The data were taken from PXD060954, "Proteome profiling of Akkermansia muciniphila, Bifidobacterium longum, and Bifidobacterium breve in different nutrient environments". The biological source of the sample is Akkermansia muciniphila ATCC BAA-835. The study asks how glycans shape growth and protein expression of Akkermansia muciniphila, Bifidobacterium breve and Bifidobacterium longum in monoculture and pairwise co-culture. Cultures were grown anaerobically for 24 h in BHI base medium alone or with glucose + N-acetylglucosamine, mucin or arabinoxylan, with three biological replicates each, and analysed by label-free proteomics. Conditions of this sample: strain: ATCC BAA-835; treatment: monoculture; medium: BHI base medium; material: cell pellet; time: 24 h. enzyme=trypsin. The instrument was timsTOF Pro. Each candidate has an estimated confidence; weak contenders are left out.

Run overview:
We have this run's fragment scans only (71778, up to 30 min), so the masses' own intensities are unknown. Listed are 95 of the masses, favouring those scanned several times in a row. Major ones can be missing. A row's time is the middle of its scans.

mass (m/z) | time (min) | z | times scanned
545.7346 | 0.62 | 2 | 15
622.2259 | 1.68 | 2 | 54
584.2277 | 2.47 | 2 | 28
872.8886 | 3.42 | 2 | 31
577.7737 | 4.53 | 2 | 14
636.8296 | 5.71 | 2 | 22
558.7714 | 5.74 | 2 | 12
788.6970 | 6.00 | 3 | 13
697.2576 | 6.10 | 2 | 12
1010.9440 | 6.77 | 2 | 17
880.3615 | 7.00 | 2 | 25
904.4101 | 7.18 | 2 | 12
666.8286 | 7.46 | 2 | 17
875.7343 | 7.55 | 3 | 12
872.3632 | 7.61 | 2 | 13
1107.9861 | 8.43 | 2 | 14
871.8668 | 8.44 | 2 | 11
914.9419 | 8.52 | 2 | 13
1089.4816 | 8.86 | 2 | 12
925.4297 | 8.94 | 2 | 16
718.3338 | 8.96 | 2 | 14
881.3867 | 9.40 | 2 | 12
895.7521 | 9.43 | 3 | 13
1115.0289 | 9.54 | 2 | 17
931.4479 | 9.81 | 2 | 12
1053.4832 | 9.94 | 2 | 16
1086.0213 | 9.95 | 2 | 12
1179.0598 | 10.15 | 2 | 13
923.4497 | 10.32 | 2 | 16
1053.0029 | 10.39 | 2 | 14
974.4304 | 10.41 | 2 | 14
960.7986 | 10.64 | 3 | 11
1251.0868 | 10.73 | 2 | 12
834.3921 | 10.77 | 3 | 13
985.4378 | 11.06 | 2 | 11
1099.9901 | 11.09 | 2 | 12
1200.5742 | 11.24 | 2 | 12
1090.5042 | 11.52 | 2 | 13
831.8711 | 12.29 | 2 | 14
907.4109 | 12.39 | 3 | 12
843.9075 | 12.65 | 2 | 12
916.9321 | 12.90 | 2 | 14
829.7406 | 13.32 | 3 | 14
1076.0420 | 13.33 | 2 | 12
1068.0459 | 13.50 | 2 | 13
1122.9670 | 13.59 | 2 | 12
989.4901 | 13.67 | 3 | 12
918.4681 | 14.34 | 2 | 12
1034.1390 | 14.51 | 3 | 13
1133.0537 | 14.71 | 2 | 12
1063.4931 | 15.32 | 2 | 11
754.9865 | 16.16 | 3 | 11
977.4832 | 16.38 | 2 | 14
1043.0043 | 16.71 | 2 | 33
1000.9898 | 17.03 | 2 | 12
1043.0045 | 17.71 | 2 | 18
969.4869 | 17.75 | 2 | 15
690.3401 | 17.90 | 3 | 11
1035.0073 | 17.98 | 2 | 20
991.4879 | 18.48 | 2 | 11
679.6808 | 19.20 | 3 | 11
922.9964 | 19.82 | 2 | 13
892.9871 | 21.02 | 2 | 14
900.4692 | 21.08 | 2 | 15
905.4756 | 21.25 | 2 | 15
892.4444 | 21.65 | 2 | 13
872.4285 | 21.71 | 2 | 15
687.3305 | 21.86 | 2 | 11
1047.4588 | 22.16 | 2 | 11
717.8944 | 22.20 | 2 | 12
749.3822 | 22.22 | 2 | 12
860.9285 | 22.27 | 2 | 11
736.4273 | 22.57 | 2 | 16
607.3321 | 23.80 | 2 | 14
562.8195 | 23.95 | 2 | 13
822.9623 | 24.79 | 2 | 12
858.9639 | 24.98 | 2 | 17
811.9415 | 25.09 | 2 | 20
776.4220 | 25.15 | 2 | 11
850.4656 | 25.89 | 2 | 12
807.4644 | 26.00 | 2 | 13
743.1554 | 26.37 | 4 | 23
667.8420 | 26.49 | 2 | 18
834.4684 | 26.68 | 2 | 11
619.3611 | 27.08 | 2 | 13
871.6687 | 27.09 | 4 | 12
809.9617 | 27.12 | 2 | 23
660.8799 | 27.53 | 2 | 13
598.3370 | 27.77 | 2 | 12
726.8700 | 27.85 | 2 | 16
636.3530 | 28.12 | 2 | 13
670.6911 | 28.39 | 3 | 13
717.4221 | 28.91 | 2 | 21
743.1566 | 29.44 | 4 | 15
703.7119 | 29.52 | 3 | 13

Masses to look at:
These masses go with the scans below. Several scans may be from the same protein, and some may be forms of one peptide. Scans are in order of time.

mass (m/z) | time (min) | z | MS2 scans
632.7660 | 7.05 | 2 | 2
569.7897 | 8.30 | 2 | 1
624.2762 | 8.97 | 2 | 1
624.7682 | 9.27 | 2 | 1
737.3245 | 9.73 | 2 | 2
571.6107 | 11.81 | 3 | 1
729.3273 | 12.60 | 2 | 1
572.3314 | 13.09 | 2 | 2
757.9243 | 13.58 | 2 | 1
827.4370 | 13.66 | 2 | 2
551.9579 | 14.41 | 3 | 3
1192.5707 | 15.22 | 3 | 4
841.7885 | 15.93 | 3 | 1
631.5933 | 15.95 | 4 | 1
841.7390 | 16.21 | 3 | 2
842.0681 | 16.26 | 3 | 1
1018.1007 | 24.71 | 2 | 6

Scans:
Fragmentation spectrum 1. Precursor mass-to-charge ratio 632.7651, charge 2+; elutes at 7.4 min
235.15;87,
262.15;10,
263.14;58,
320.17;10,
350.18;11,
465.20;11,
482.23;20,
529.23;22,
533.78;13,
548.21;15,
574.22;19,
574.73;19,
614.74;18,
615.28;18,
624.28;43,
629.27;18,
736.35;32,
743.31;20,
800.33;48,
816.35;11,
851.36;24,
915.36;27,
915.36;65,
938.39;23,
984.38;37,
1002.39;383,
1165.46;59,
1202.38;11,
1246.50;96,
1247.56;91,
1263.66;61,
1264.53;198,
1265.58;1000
What each peak is: y2 (262.15), y4 (482.23), y5 (629.27), y6 (743.31), y7 (800.33), y8 (915.36), y9 (1002.39), y10 (1165.46), b2 (263.14), b4 (465.20), y8-CH4SO (851.36), y9-CH4SO (938.39), y9-H2O (984.38), y10-H2O^2 (574.22), y10-NH3^2 (574.73), a2 (235.15), precursor (1264.53)
Proposed sequence: VYSN[+0.9840]GNM[+15.9949]YGSR
Conf.: confident, 99%
Protein: Organic solvent tolerance-like N-terminal domain-containing protein (Amuc_0678, B2UPY0)

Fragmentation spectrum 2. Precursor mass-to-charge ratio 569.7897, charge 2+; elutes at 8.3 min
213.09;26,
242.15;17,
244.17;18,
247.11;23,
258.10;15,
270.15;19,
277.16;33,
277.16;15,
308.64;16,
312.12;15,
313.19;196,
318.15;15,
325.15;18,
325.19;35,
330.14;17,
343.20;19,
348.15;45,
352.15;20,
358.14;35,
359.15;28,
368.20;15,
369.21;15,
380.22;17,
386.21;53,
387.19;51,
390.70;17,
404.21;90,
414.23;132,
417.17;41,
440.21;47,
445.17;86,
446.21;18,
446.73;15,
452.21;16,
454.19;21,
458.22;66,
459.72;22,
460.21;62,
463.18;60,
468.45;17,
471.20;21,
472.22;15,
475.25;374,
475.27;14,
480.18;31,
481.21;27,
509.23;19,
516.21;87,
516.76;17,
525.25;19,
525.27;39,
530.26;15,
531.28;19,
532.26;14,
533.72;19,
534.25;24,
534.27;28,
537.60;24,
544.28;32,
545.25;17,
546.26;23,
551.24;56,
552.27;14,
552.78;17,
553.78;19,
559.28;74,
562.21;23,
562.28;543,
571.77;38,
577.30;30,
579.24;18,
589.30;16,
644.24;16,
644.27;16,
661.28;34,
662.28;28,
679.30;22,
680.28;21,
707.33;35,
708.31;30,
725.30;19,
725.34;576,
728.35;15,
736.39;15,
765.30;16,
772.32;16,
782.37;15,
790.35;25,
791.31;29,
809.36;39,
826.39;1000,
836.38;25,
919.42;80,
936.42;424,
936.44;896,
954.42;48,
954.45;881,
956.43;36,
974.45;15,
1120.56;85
What each peak is: y3 (404.21), y4 (475.25), y5 (562.28), y6 (725.34), y7 (826.39), y8 (954.45), y9^2 (534.27), b3 (313.19), b4 (414.23), b5 (577.30), y3-NH3 (387.19), y5-NH3 (545.25), y6-H2O (707.33), y7-NH3 (809.36), y8-H2O (936.44), y9-H2O^2 (525.27), b5-H2O (559.28), b9-H2O (974.45), internal-IQT-H2O (325.19), internal-IQT (343.20), internal-TYS (352.15)
Proposed sequence: AIQTYSAQEK
Conf.: confident, 99%
Protein: Organic solvent tolerance-like N-terminal domain-containing protein (Amuc_0678, B2UPY0)

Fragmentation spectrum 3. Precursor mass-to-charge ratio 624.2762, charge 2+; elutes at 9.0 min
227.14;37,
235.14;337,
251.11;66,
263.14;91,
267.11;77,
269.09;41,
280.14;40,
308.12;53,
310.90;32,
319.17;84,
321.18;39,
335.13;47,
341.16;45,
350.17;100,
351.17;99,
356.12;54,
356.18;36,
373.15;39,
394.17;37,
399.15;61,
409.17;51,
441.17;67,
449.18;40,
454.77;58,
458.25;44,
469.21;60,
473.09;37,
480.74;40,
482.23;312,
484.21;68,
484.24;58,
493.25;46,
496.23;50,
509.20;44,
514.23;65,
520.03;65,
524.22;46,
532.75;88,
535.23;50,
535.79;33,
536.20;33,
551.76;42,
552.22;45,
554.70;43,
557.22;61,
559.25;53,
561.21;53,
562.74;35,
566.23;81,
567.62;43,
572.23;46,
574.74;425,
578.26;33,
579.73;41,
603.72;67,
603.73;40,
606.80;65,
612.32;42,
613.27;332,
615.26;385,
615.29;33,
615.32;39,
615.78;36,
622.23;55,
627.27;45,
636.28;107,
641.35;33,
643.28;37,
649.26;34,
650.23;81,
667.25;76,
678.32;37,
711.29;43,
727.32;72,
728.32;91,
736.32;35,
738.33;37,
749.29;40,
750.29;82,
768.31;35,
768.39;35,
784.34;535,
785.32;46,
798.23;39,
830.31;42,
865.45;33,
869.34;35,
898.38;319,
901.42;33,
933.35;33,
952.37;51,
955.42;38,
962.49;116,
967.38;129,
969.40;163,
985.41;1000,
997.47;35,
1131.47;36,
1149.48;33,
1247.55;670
Relative to scan 1, this peptide measures about 16.98 Da lighter. Recurring here: scan 1's b2 and y4. Shifted by that mass: scan 1's y8 to 898.38, y9 to 985.41.
What each peak is: y3 (319.17), y4 (482.23), y5 (613.27), y6 (727.32), y7 (784.34), y8 (898.38), y9 (985.41), y10^2 (574.74), b2 (263.14), b3 (350.17), y9-H2O^2 (484.21), y10-NH3^2 (566.23), b7-NH3 (749.29), a2 (235.14), precursor-H2O^2 (615.26), internal-SNGN (373.15)
Proposed sequence: VYSNGNMYGSR
Conf.: confident, 99%
Protein: Organic solvent tolerance-like N-terminal domain-containing protein (Amuc_0678, B2UPY0)

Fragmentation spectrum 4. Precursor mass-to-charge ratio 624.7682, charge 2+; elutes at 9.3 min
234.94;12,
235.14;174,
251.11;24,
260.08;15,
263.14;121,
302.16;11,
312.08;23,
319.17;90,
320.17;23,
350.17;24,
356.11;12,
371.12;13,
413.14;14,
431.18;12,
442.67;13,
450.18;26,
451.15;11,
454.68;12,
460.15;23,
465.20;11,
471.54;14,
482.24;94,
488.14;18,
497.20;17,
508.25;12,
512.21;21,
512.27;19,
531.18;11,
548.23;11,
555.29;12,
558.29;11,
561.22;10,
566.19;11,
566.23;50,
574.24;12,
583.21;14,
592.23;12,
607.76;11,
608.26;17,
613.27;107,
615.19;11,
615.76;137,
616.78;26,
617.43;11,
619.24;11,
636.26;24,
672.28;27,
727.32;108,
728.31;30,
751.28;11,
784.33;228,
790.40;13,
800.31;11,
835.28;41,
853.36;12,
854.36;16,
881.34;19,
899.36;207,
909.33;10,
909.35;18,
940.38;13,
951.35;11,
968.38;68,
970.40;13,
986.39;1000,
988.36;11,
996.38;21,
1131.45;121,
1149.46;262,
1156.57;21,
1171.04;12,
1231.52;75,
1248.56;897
Compared with scan 3, the neutral mass is about 0.98 Da heavier. Shared peaks include scan 3's b2, b3, y3, y4, y5, y6 and y7. Moved by the same mass: scan 3's y8 to 899.36, y9 to 986.39.
What each peak is: y3 (319.17), y4 (482.24), y5 (613.27), y6 (727.32), y7 (784.33), y8 (899.36), y8^2 (450.18), y9 (986.39), y10 (1149.46), b2 (263.14), b3 (350.17), b4 (465.20), b6 (636.26), y8-H2O (881.34), y9-H2O (968.38), y10-H2O (1131.45), y10-H2O^2 (566.23), b6-NH3 (619.24), a2 (235.14), precursor-H2O^2 (615.76)
Proposed sequence: VYSN[+0.9840]GNMYGSR
Conf.: confident, 99%
Protein: Organic solvent tolerance-like N-terminal domain-containing protein (Amuc_0678, B2UPY0)

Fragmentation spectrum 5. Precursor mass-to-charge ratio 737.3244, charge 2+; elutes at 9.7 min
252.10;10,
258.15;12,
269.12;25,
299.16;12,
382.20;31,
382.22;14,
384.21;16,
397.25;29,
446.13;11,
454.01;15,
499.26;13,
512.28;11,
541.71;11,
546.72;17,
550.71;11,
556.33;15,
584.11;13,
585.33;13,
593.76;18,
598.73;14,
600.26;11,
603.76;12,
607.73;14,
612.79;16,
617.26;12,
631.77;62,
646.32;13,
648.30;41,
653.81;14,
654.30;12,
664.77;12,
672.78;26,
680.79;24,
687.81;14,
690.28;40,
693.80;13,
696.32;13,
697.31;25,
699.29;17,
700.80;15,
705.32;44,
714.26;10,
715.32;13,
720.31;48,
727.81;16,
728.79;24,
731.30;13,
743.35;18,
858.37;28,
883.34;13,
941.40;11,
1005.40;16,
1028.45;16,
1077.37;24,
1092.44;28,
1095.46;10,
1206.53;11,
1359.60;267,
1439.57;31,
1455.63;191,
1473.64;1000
What each peak is: y3 (397.25), y4 (512.28), y6 (743.35), y7 (858.37), y8 (1005.40), y9 (1092.44), y9^2 (546.72), y11^2 (631.77), y12 (1359.60), b3 (269.12), b4 (382.20), b7 (731.30), b10 (1077.37), b11^2 (607.73), b3-NH3 (252.10), b7-NH3 (714.26), b11-H2O^2 (598.73), precursor-CH4SO^2 (705.32), precursor (1473.64), internal-GLS (258.15), internal-PGLSM[+15.9949]D (617.26)
Proposed sequence: NPGLSM[+15.9949]DC[+57.0215]ADHLK
Conf.: confident, 99%
Protein: Organic solvent tolerance-like N-terminal domain-containing protein (Amuc_0678, B2UPY0)

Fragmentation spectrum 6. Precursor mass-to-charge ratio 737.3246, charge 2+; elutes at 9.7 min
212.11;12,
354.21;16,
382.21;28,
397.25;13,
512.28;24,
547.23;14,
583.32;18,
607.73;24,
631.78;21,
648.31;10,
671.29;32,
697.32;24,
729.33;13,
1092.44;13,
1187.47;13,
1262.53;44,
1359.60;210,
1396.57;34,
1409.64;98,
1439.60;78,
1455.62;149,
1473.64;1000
The same precursor as scan 5 and at about the same time. The peaks in common include that scan's b4, b11^2, y3, y4, y9, y11^2 and y12.
What each peak is: y3 (397.25), y4 (512.28), y5 (583.32), y9 (1092.44), y11 (1262.53), y11^2 (631.78), y12 (1359.60), b4 (382.21), b11^2 (607.73), y12-H2O^2 (671.29), a4 (354.21), precursor (1473.64)
Proposed sequence: NPGLSM[+15.9949]DC[+57.0215]ADHLK
Conf.: confident, 99%
Protein: Organic solvent tolerance-like N-terminal domain-containing protein (Amuc_0678, B2UPY0)

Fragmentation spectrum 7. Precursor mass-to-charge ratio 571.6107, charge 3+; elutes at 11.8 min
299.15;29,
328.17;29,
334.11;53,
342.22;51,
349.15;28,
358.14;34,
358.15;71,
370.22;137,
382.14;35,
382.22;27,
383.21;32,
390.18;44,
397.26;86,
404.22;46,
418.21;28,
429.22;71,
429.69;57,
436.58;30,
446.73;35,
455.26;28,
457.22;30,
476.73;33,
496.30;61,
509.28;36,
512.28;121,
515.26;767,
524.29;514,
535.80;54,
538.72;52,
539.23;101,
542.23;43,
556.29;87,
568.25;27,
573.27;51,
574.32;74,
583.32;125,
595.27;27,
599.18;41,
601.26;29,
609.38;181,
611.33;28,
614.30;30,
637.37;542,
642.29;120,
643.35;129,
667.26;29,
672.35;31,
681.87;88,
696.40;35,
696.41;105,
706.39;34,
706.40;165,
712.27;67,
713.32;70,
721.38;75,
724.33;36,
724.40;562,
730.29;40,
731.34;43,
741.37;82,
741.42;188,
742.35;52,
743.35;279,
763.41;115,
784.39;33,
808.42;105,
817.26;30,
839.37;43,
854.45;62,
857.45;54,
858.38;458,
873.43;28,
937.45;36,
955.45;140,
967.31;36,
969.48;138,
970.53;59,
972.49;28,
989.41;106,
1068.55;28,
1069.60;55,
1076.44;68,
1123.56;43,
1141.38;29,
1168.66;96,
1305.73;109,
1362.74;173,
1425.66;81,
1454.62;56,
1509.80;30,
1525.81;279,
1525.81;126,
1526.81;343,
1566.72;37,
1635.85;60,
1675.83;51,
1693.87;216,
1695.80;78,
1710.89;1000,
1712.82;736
Relative to scan 6, the neutral mass is about 239.18 Da heavier. The peaks in common include scan 6's y3, y4 and y5.
What each peak is: y3 (397.26), y4 (512.28), y5 (583.32), y6 (743.35), y7 (858.38), y7^2 (429.69), y8 (989.41), y9 (1076.44), y9^2 (538.72), y10^2 (595.27), b3 (370.22), b5 (524.29), b6 (637.37), b7 (724.40), b14 (1566.72), b7-H2O (706.40), b9-H2O^2 (476.73), a3 (342.22), a5 (496.30), a6 (609.38), a7 (696.41), precursor (1712.82), internal-SMD (334.11), internal-PGLSMD (601.26)
Proposed sequence: VRNPGLSMDC[+57.0215]ADHLK
Conf.: confident, 99%
Protein: Organic solvent tolerance-like N-terminal domain-containing protein (Amuc_0678, B2UPY0)
Probable co-eluting peptide: GQYGHVVIDVKPNER (3+), giving b3 (349.15), y3 (418.21), y4 (515.26), y5 (643.35), b7 (741.37), b8 (854.45), y7 (857.45), b9 (969.48), y8 (970.53), b10 (1068.55), y9 (1069.60), y10 (1168.66), y11 (1305.73), y12 (1362.74), y13 (1525.81)

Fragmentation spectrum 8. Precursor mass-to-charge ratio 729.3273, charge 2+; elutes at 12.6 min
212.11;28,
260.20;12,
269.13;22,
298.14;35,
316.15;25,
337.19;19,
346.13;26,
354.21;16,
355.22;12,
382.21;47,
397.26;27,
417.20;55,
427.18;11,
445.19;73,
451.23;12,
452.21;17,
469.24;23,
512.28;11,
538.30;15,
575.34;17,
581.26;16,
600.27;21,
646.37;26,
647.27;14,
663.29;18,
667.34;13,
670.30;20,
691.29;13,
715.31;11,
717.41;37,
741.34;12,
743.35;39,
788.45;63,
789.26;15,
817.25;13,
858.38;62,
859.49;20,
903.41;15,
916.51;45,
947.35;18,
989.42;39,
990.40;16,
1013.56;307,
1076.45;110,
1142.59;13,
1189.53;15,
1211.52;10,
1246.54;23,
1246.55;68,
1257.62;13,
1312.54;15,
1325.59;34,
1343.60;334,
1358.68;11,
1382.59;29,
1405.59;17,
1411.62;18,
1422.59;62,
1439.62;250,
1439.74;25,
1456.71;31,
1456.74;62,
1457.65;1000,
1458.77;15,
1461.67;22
Relative to scan 5, the neutral mass is about 15.99 Da lighter. The peaks in common include scan 5's b3, b4, y3, y4, y6 and y7. Moved by the same mass: that scan's b7 to 715.31, y8 to 989.42, y9 to 1076.45, y12 to 1343.60.
What each peak is: y2 (260.20), y3 (397.26), y4 (512.28), y6 (743.35), y7 (858.38), y8 (989.42), y9 (1076.45), y10 (1189.53), y11 (1246.55), y12 (1343.60), b2 (212.11), b3 (269.13), b4 (382.21), b5 (469.24), b7 (715.31), y12-H2O (1325.59), y12-H2O^2 (663.29), b5-H2O (451.23), b5-NH3 (452.21), b12-H2O^2 (647.27), a4 (354.21), precursor (1457.65)
Proposed sequence: NPGLSMDC[+57.0215]ADHLK
Conf.: confident, 99%
Protein: Organic solvent tolerance-like N-terminal domain-containing protein (Amuc_0678, B2UPY0)
Probable co-eluting peptide: VTDEPGAAAAVETVK (2+), giving b3 (316.15), b4 (445.19), y5 (575.34), y6 (646.37), b7 (670.30), y7 (717.41), b8 (741.34), y8 (788.45), y9 (859.49), y10 (916.51), y11 (1013.56), y13 (1257.62), y14 (1358.68)

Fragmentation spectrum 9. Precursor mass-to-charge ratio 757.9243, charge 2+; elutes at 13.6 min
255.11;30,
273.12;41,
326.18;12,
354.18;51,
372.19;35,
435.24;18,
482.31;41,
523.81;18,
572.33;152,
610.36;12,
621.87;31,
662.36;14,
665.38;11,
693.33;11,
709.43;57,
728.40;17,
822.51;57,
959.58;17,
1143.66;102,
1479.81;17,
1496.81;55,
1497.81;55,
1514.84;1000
What each peak is: y4 (482.31), y5 (610.36), y6 (709.43), y7 (822.51), y8 (959.58), y9^2 (523.81), y10 (1143.66), y10^2 (572.33), y11^2 (621.87), y12^2 (665.38), b3 (273.12), b4 (372.19), b7 (693.33), b3-H2O (255.11), b4-H2O (354.18), b13-NH3^2 (662.36), precursor (1514.84)
Proposed sequence: ANSVPSHIVQPLPR
Conf.: confident, 99%
Protein: Organic solvent tolerance-like N-terminal domain-containing protein (Amuc_0678, B2UPY0)

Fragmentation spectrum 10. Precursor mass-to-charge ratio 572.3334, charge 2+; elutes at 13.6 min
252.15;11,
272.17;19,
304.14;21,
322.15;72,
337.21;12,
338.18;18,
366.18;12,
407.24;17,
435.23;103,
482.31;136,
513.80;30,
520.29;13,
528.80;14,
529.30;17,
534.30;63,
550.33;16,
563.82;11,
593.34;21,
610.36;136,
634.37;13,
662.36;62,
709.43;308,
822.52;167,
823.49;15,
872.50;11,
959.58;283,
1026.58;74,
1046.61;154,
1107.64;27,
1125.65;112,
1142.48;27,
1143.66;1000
Relative to scan 9, this peptide measures about 371.18 Da lighter. Recurring here: that scan's y4, y5, y6, y7 and y8. Shifted by that mass: scan 9's b7 to 322.15 (b3 here).
What each peak is: y2 (272.17), y4 (482.31), y5 (610.36), y6 (709.43), y7 (822.52), y8 (959.58), y9 (1046.61), b3 (322.15), b4 (435.23), b5 (534.30), b6 (662.36), b8 (872.50), y5-NH3 (593.34), b3-H2O (304.14), a4 (407.24), a6 (634.37), precursor-NH3^2 (563.82), precursor (1143.66), internal-SHI (338.18)
Proposed sequence: PSHIVQPLPR
Conf.: confident, 99%
Protein: Organic solvent tolerance-like N-terminal domain-containing protein (Amuc_0678, B2UPY0)

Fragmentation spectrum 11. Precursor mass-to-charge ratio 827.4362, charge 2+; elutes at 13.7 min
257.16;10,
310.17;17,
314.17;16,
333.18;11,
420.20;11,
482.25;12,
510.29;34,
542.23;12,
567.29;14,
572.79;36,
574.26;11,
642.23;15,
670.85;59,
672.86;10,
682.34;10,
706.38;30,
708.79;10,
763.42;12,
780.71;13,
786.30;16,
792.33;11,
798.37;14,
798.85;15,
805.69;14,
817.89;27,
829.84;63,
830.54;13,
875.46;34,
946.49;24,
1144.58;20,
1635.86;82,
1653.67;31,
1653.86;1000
What each peak is: y3 (333.18), y8 (875.46), y9 (946.49), y11 (1144.58), y11^2 (572.79), y13^2 (670.85), y14^2 (706.38), b3 (314.17), b5 (510.29), precursor (1653.86)
Proposed sequence: ELAPVPTAGLKEDGEK
Conf.: fairly confident, 90%
Protein: Organic solvent tolerance-like N-terminal domain-containing protein (Amuc_0678, B2UPY0)

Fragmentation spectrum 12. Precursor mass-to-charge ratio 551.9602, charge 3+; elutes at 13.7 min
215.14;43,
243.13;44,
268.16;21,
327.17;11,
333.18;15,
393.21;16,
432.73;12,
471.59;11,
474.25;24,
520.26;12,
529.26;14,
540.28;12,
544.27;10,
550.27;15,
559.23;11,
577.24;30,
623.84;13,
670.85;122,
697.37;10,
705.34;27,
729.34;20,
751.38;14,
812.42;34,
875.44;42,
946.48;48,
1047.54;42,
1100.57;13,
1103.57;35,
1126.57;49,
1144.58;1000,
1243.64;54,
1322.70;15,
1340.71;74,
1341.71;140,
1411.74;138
The same neutral mass as scan 11, in a different charge state and at about the same time. The peaks in common include scan 11's y3, y8, y9, y11 and y13^2.
What each peak is: y3 (333.18), y5 (577.24), y6 (705.34), y8 (875.44), y9 (946.48), y10 (1047.54), y11 (1144.58), y12 (1243.64), y13 (1340.71), y13^2 (670.85), y14 (1411.74), b2 (243.13), y5-H2O (559.23), y11-H2O (1126.57), y13-H2O (1322.70), y14-H2O^2 (697.37), b4-H2O (393.21), a2 (215.14), internal-APV (268.16)
Proposed sequence: ELAPVPTAGLKEDGEK
Conf.: confident, 99%
Protein: Organic solvent tolerance-like N-terminal domain-containing protein (Amuc_0678, B2UPY0)

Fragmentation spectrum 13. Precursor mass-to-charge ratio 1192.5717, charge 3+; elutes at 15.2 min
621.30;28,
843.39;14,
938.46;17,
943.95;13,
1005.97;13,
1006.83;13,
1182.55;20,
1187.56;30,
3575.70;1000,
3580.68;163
What each peak is: b5 (621.30), b19^2 (943.95), b17-NH3^2 (843.39), precursor (3575.70)
Proposed sequence: QQHQVAGNTPAPAAETTPSSAASGPEEGFLQANSPK
Conf.: tentative, 60%
Protein: Organic solvent tolerance-like N-terminal domain-containing protein (Amuc_0678, B2UPY0), if the peptide is right

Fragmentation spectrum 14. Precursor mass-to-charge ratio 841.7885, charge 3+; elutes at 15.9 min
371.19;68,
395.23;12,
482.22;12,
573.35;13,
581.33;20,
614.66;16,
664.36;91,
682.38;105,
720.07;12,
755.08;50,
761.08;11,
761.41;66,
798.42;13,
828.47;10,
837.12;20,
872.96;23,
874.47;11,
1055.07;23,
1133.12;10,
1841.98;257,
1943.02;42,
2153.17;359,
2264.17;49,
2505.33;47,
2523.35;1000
What each peak is: y15^2 (872.96), y16 (1841.98), y17 (1943.02), y19 (2153.17), y20^3 (761.08), b3 (371.19), b5 (581.33), b6 (682.38), y20-NH3 (2264.17), b6-H2O (664.36), b7-H2O (761.41), precursor (2523.35)
Proposed sequence: LEQPLTPPPHIVRPLTEEETAR
Conf.: tentative, 60%
Protein: Organic solvent tolerance-like N-terminal domain-containing protein (Amuc_0678, B2UPY0), if the peptide is right

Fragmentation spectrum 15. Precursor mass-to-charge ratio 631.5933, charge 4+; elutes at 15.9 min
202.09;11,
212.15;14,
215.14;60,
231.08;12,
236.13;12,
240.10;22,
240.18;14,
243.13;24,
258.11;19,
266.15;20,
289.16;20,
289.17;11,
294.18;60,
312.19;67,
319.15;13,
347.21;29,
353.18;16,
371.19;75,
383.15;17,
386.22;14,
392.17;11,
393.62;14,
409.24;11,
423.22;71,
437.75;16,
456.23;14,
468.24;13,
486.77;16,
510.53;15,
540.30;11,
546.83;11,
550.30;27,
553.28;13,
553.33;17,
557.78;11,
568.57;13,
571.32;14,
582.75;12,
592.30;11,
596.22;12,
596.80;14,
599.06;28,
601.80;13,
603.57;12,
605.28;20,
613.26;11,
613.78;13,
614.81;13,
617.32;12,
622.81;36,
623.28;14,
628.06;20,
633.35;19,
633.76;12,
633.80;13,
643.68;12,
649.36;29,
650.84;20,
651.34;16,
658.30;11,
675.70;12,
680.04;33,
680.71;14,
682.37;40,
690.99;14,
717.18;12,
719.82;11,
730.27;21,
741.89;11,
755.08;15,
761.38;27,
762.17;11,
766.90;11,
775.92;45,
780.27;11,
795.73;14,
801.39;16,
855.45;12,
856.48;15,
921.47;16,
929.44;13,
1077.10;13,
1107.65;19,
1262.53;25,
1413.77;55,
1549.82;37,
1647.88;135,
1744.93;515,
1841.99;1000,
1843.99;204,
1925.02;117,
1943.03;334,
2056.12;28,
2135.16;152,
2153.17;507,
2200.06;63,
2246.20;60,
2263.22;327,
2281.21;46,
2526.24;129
What each peak is: y3 (347.21), y11^2 (650.84), y12 (1413.77), y13^2 (775.92), y14 (1647.88), y15 (1744.93), y16 (1841.99), y17 (1943.03), y18 (2056.12), y19 (2153.17), y19^2 (1077.10), y20 (2281.21), b2 (243.13), b3 (371.19), b4 (468.24), b6 (682.37), y10-H2O^2 (592.30), y13-H2O^2 (766.90), y17-H2O (1925.02), y19-H2O (2135.16), y20-H2O (2263.22), b3-H2O (353.18), a2 (215.14), internal-EQ-H2O (240.10), internal-EQ (258.11), internal-PLT-H2O (294.18), internal-PLT (312.19), internal-PLTP (409.24)
Proposed sequence: LEQPLTPPPHIVRPLTEEETAR
Conf.: confident, 99%
Protein: Organic solvent tolerance-like N-terminal domain-containing protein (Amuc_0678, B2UPY0)

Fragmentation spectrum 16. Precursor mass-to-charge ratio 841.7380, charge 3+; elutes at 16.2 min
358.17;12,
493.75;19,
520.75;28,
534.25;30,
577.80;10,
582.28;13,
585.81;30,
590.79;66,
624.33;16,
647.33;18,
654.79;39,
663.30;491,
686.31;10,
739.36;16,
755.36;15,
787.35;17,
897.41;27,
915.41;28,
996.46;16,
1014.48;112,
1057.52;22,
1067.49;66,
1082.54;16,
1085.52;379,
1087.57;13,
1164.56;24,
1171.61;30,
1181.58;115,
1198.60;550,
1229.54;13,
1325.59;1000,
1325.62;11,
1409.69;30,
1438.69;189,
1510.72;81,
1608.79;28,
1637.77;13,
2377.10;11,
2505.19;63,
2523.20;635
What each peak is: y5 (624.33), y6 (739.36), y12 (1325.62), y12^2 (663.30), y13 (1438.69), y14^2 (755.36), y15 (1608.79), b6 (686.31), b7 (787.35), b8 (915.41), b9 (1014.48), b10 (1085.52), b11 (1198.60), b13 (1409.69), b16 (1637.77), b22 (2377.10), y12-NH3^2 (654.79), b8-H2O (897.41), b9-H2O (996.46), b10-H2O (1067.49), b10-H2O^2 (534.25), b11-NH3 (1181.58), b11-H2O^2 (590.79), a10 (1057.52), precursor (2523.20), internal-QTQ (358.17)
Proposed sequence: GKEENQTQVALPNGGNFDYNSIK
Conf.: confident, 99%
Protein: Organic solvent tolerance-like N-terminal domain-containing protein (Amuc_0678, B2UPY0)

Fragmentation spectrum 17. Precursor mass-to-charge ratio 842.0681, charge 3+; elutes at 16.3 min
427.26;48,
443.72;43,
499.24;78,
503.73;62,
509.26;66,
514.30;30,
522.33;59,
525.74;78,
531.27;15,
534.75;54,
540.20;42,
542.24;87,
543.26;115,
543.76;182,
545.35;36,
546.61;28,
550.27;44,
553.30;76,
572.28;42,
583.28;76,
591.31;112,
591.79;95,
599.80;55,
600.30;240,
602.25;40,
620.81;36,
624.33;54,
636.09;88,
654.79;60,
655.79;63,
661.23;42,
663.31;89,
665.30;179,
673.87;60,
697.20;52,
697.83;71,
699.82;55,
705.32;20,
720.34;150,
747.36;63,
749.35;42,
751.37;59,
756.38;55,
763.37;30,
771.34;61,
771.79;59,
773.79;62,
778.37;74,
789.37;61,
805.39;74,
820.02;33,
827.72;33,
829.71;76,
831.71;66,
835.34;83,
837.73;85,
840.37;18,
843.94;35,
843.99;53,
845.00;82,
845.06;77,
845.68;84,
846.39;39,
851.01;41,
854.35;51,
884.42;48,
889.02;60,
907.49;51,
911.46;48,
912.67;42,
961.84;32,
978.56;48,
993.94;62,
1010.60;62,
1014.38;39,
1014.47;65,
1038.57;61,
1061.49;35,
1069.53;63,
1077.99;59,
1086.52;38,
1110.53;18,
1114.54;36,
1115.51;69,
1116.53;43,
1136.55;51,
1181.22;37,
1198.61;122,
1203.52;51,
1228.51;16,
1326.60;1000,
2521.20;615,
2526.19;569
What each peak is: y5 (624.33), y7^2 (443.72), y10 (1115.51), y12 (1326.60), y13^2 (720.34), y15^2 (805.39), b9 (1014.47), b10^2 (543.26), b11 (1198.61), b11^2 (599.80), y12-H2O^2 (654.79), y14-NH3^2 (747.36), b9-NH3^2 (499.24), b10-NH3^2 (534.75), b17-H2O^2 (884.42)
Proposed sequence: GKEENQTQVALPNGGN[+0.9840]FDYNSIK
Conf.: doubtful, 20%
Next best: GKEENQTQVALPN[+0.9840]GGNFDYNSIK (doubtful, 20%)
Protein: Organic solvent tolerance-like N-terminal domain-containing protein (Amuc_0678, B2UPY0), if the peptide is right

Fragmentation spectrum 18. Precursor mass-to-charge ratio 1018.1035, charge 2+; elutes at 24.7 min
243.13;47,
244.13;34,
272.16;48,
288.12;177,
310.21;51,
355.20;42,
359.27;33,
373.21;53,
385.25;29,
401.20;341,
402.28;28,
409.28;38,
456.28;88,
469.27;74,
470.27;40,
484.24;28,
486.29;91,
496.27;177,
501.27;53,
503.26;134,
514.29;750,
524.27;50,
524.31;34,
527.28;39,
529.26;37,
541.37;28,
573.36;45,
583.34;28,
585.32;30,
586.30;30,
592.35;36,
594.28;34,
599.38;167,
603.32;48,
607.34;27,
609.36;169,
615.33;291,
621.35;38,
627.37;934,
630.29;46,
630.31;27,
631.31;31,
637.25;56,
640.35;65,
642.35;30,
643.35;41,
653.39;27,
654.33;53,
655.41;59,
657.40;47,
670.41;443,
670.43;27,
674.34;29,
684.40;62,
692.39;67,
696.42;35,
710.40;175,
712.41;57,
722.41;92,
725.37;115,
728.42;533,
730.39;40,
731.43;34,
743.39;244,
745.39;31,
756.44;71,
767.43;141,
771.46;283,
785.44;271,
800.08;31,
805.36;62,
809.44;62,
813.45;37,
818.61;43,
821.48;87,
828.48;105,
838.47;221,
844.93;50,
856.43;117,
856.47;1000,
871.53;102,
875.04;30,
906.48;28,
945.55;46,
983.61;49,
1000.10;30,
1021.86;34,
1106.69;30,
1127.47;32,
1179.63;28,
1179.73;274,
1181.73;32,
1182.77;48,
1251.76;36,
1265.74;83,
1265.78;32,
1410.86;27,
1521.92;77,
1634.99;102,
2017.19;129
What each peak is: y3 (359.27), y5 (573.36), y6 (670.41), y7 (771.46), y9 (983.61), y11 (1179.73), y15 (1521.92), y16 (1634.99), b3 (288.12), b4 (401.20), b5 (514.29), b6 (627.37), b7 (728.42), b8 (785.44), b9 (856.47), y6-NH3 (653.39), b5-H2O (496.27), b6-H2O (609.36), b7-H2O (710.40), b8-H2O (767.43), b9-H2O (838.47), a4 (373.21), a5 (486.29), a6 (599.38), a9 (828.48), internal-EI (243.13), internal-PVI (310.21), internal-PVIV (409.28), internal-PDVIV (524.31)
Proposed sequence: TGEIILTGAPVIVTPDVIVK
Conf.: confident, 99%
Protein: Organic solvent tolerance-like N-terminal domain-containing protein (Amuc_0678, B2UPY0)

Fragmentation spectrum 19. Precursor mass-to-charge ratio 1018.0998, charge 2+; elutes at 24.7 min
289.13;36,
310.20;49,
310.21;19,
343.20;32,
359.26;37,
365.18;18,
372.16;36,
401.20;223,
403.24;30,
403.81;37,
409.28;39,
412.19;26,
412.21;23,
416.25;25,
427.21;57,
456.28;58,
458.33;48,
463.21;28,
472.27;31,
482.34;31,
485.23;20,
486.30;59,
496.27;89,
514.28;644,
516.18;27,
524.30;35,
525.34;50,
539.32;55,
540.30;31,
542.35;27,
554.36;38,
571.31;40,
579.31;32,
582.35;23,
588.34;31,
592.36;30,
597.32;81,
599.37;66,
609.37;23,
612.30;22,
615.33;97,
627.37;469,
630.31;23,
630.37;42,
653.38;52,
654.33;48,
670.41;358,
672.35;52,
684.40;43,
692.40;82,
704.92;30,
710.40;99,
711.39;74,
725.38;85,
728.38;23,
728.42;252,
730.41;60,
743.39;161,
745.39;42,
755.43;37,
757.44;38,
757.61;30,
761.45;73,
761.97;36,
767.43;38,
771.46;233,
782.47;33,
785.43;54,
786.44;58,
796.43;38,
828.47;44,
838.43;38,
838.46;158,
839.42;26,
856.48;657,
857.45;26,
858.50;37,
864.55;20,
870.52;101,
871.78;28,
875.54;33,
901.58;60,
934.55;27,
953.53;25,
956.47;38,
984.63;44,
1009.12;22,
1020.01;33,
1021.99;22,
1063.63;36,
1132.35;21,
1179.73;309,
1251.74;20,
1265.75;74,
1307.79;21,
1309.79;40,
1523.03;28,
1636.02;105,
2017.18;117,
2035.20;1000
Same precursor as scan 18 and at about the same time. The peaks in common include scan 18's b6, b7, b8, b9, y3, y6, y7 and y11.
What each peak is: y3 (359.26), y4 (458.33), y6 (670.41), y7 (771.46), y8 (870.52), y11 (1179.73), y13 (1307.79), y14^2 (704.92), y15^2 (761.45), b4 (401.20), b5 (514.28), b6 (627.37), b7 (728.42), b8 (785.43), b9 (856.48), b10 (953.53), y6-NH3 (653.38), b5-H2O (496.27), b7-H2O (710.40), b8-H2O (767.43), b9-H2O (838.46), a6 (599.37), a8 (757.44), a9 (828.47), precursor (2035.20), internal-PVI (310.21), internal-PVIV (409.28)
Proposed sequence: TGEIILTGAPVIVTPDVIVK
Conf.: confident, 99%
Protein: Organic solvent tolerance-like N-terminal domain-containing protein (Amuc_0678, B2UPY0)

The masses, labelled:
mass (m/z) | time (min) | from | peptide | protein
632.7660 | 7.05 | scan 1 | VYSN[+0.9840]GNM[+15.9949]YGSR | Organic solvent tolerance-like N-terminal domain-containing protein (B2UPY0)
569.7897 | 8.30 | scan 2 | AIQTYSAQEK | Organic solvent tolerance-like N-terminal domain-containing protein (B2UPY0)
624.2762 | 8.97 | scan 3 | VYSNGNMYGSR | Organic solvent tolerance-like N-terminal domain-containing protein (B2UPY0)
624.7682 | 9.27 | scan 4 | VYSN[+0.9840]GNMYGSR | Organic solvent tolerance-like N-terminal domain-containing protein (B2UPY0)
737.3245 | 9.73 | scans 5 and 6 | NPGLSM[+15.9949]DC[+57.0215]ADHLK | Organic solvent tolerance-like N-terminal domain-containing protein (B2UPY0)
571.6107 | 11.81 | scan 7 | VRNPGLSMDC[+57.0215]ADHLK | Organic solvent tolerance-like N-terminal domain-containing protein (B2UPY0)
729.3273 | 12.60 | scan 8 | NPGLSMDC[+57.0215]ADHLK | Organic solvent tolerance-like N-terminal domain-containing protein (B2UPY0)
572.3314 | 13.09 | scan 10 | PSHIVQPLPR | Organic solvent tolerance-like N-terminal domain-containing protein (B2UPY0)
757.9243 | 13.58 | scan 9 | ANSVPSHIVQPLPR | Organic solvent tolerance-like N-terminal domain-containing protein (B2UPY0)
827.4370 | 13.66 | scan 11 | ELAPVPTAGLKEDGEK | Organic solvent tolerance-like N-terminal domain-containing protein (B2UPY0)
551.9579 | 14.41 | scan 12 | ELAPVPTAGLKEDGEK | Organic solvent tolerance-like N-terminal domain-containing protein (B2UPY0)
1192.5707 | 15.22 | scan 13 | QQHQVAGNTPAPAAETTPSSAASGPEEGFLQANSPK (uncertain) | Organic solvent tolerance-like N-terminal domain-containing protein (B2UPY0), if the peptide is right
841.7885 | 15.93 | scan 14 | LEQPLTPPPHIVRPLTEEETAR (uncertain) | Organic solvent tolerance-like N-terminal domain-containing protein (B2UPY0), if the peptide is right
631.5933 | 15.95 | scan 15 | LEQPLTPPPHIVRPLTEEETAR | Organic solvent tolerance-like N-terminal domain-containing protein (B2UPY0)
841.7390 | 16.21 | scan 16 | GKEENQTQVALPNGGNFDYNSIK | Organic solvent tolerance-like N-terminal domain-containing protein (B2UPY0)
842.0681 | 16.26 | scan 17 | GKEENQTQVALPNGGN[+0.9840]FDYNSIK (only a guess) | Organic solvent tolerance-like N-terminal domain-containing protein (B2UPY0), if the peptide is right
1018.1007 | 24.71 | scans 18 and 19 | TGEIILTGAPVIVTPDVIVK | Organic solvent tolerance-like N-terminal domain-containing protein (B2UPY0)

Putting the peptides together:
- Scans 1, 2, 3, 4, 5, 6, 7, 8, 9, 10, 11, 12, 15, 16, 18 and 19: 10 peptides of Organic solvent tolerance-like N-terminal domain-containing protein (Amuc_0678, B2UPY0). These scans cover residues 20-33, 39-60, 64-89, 163-177, 200-222, 255-274 and 284-294 of its 319 residues. Scans 13, 14 and 17 may belong here too.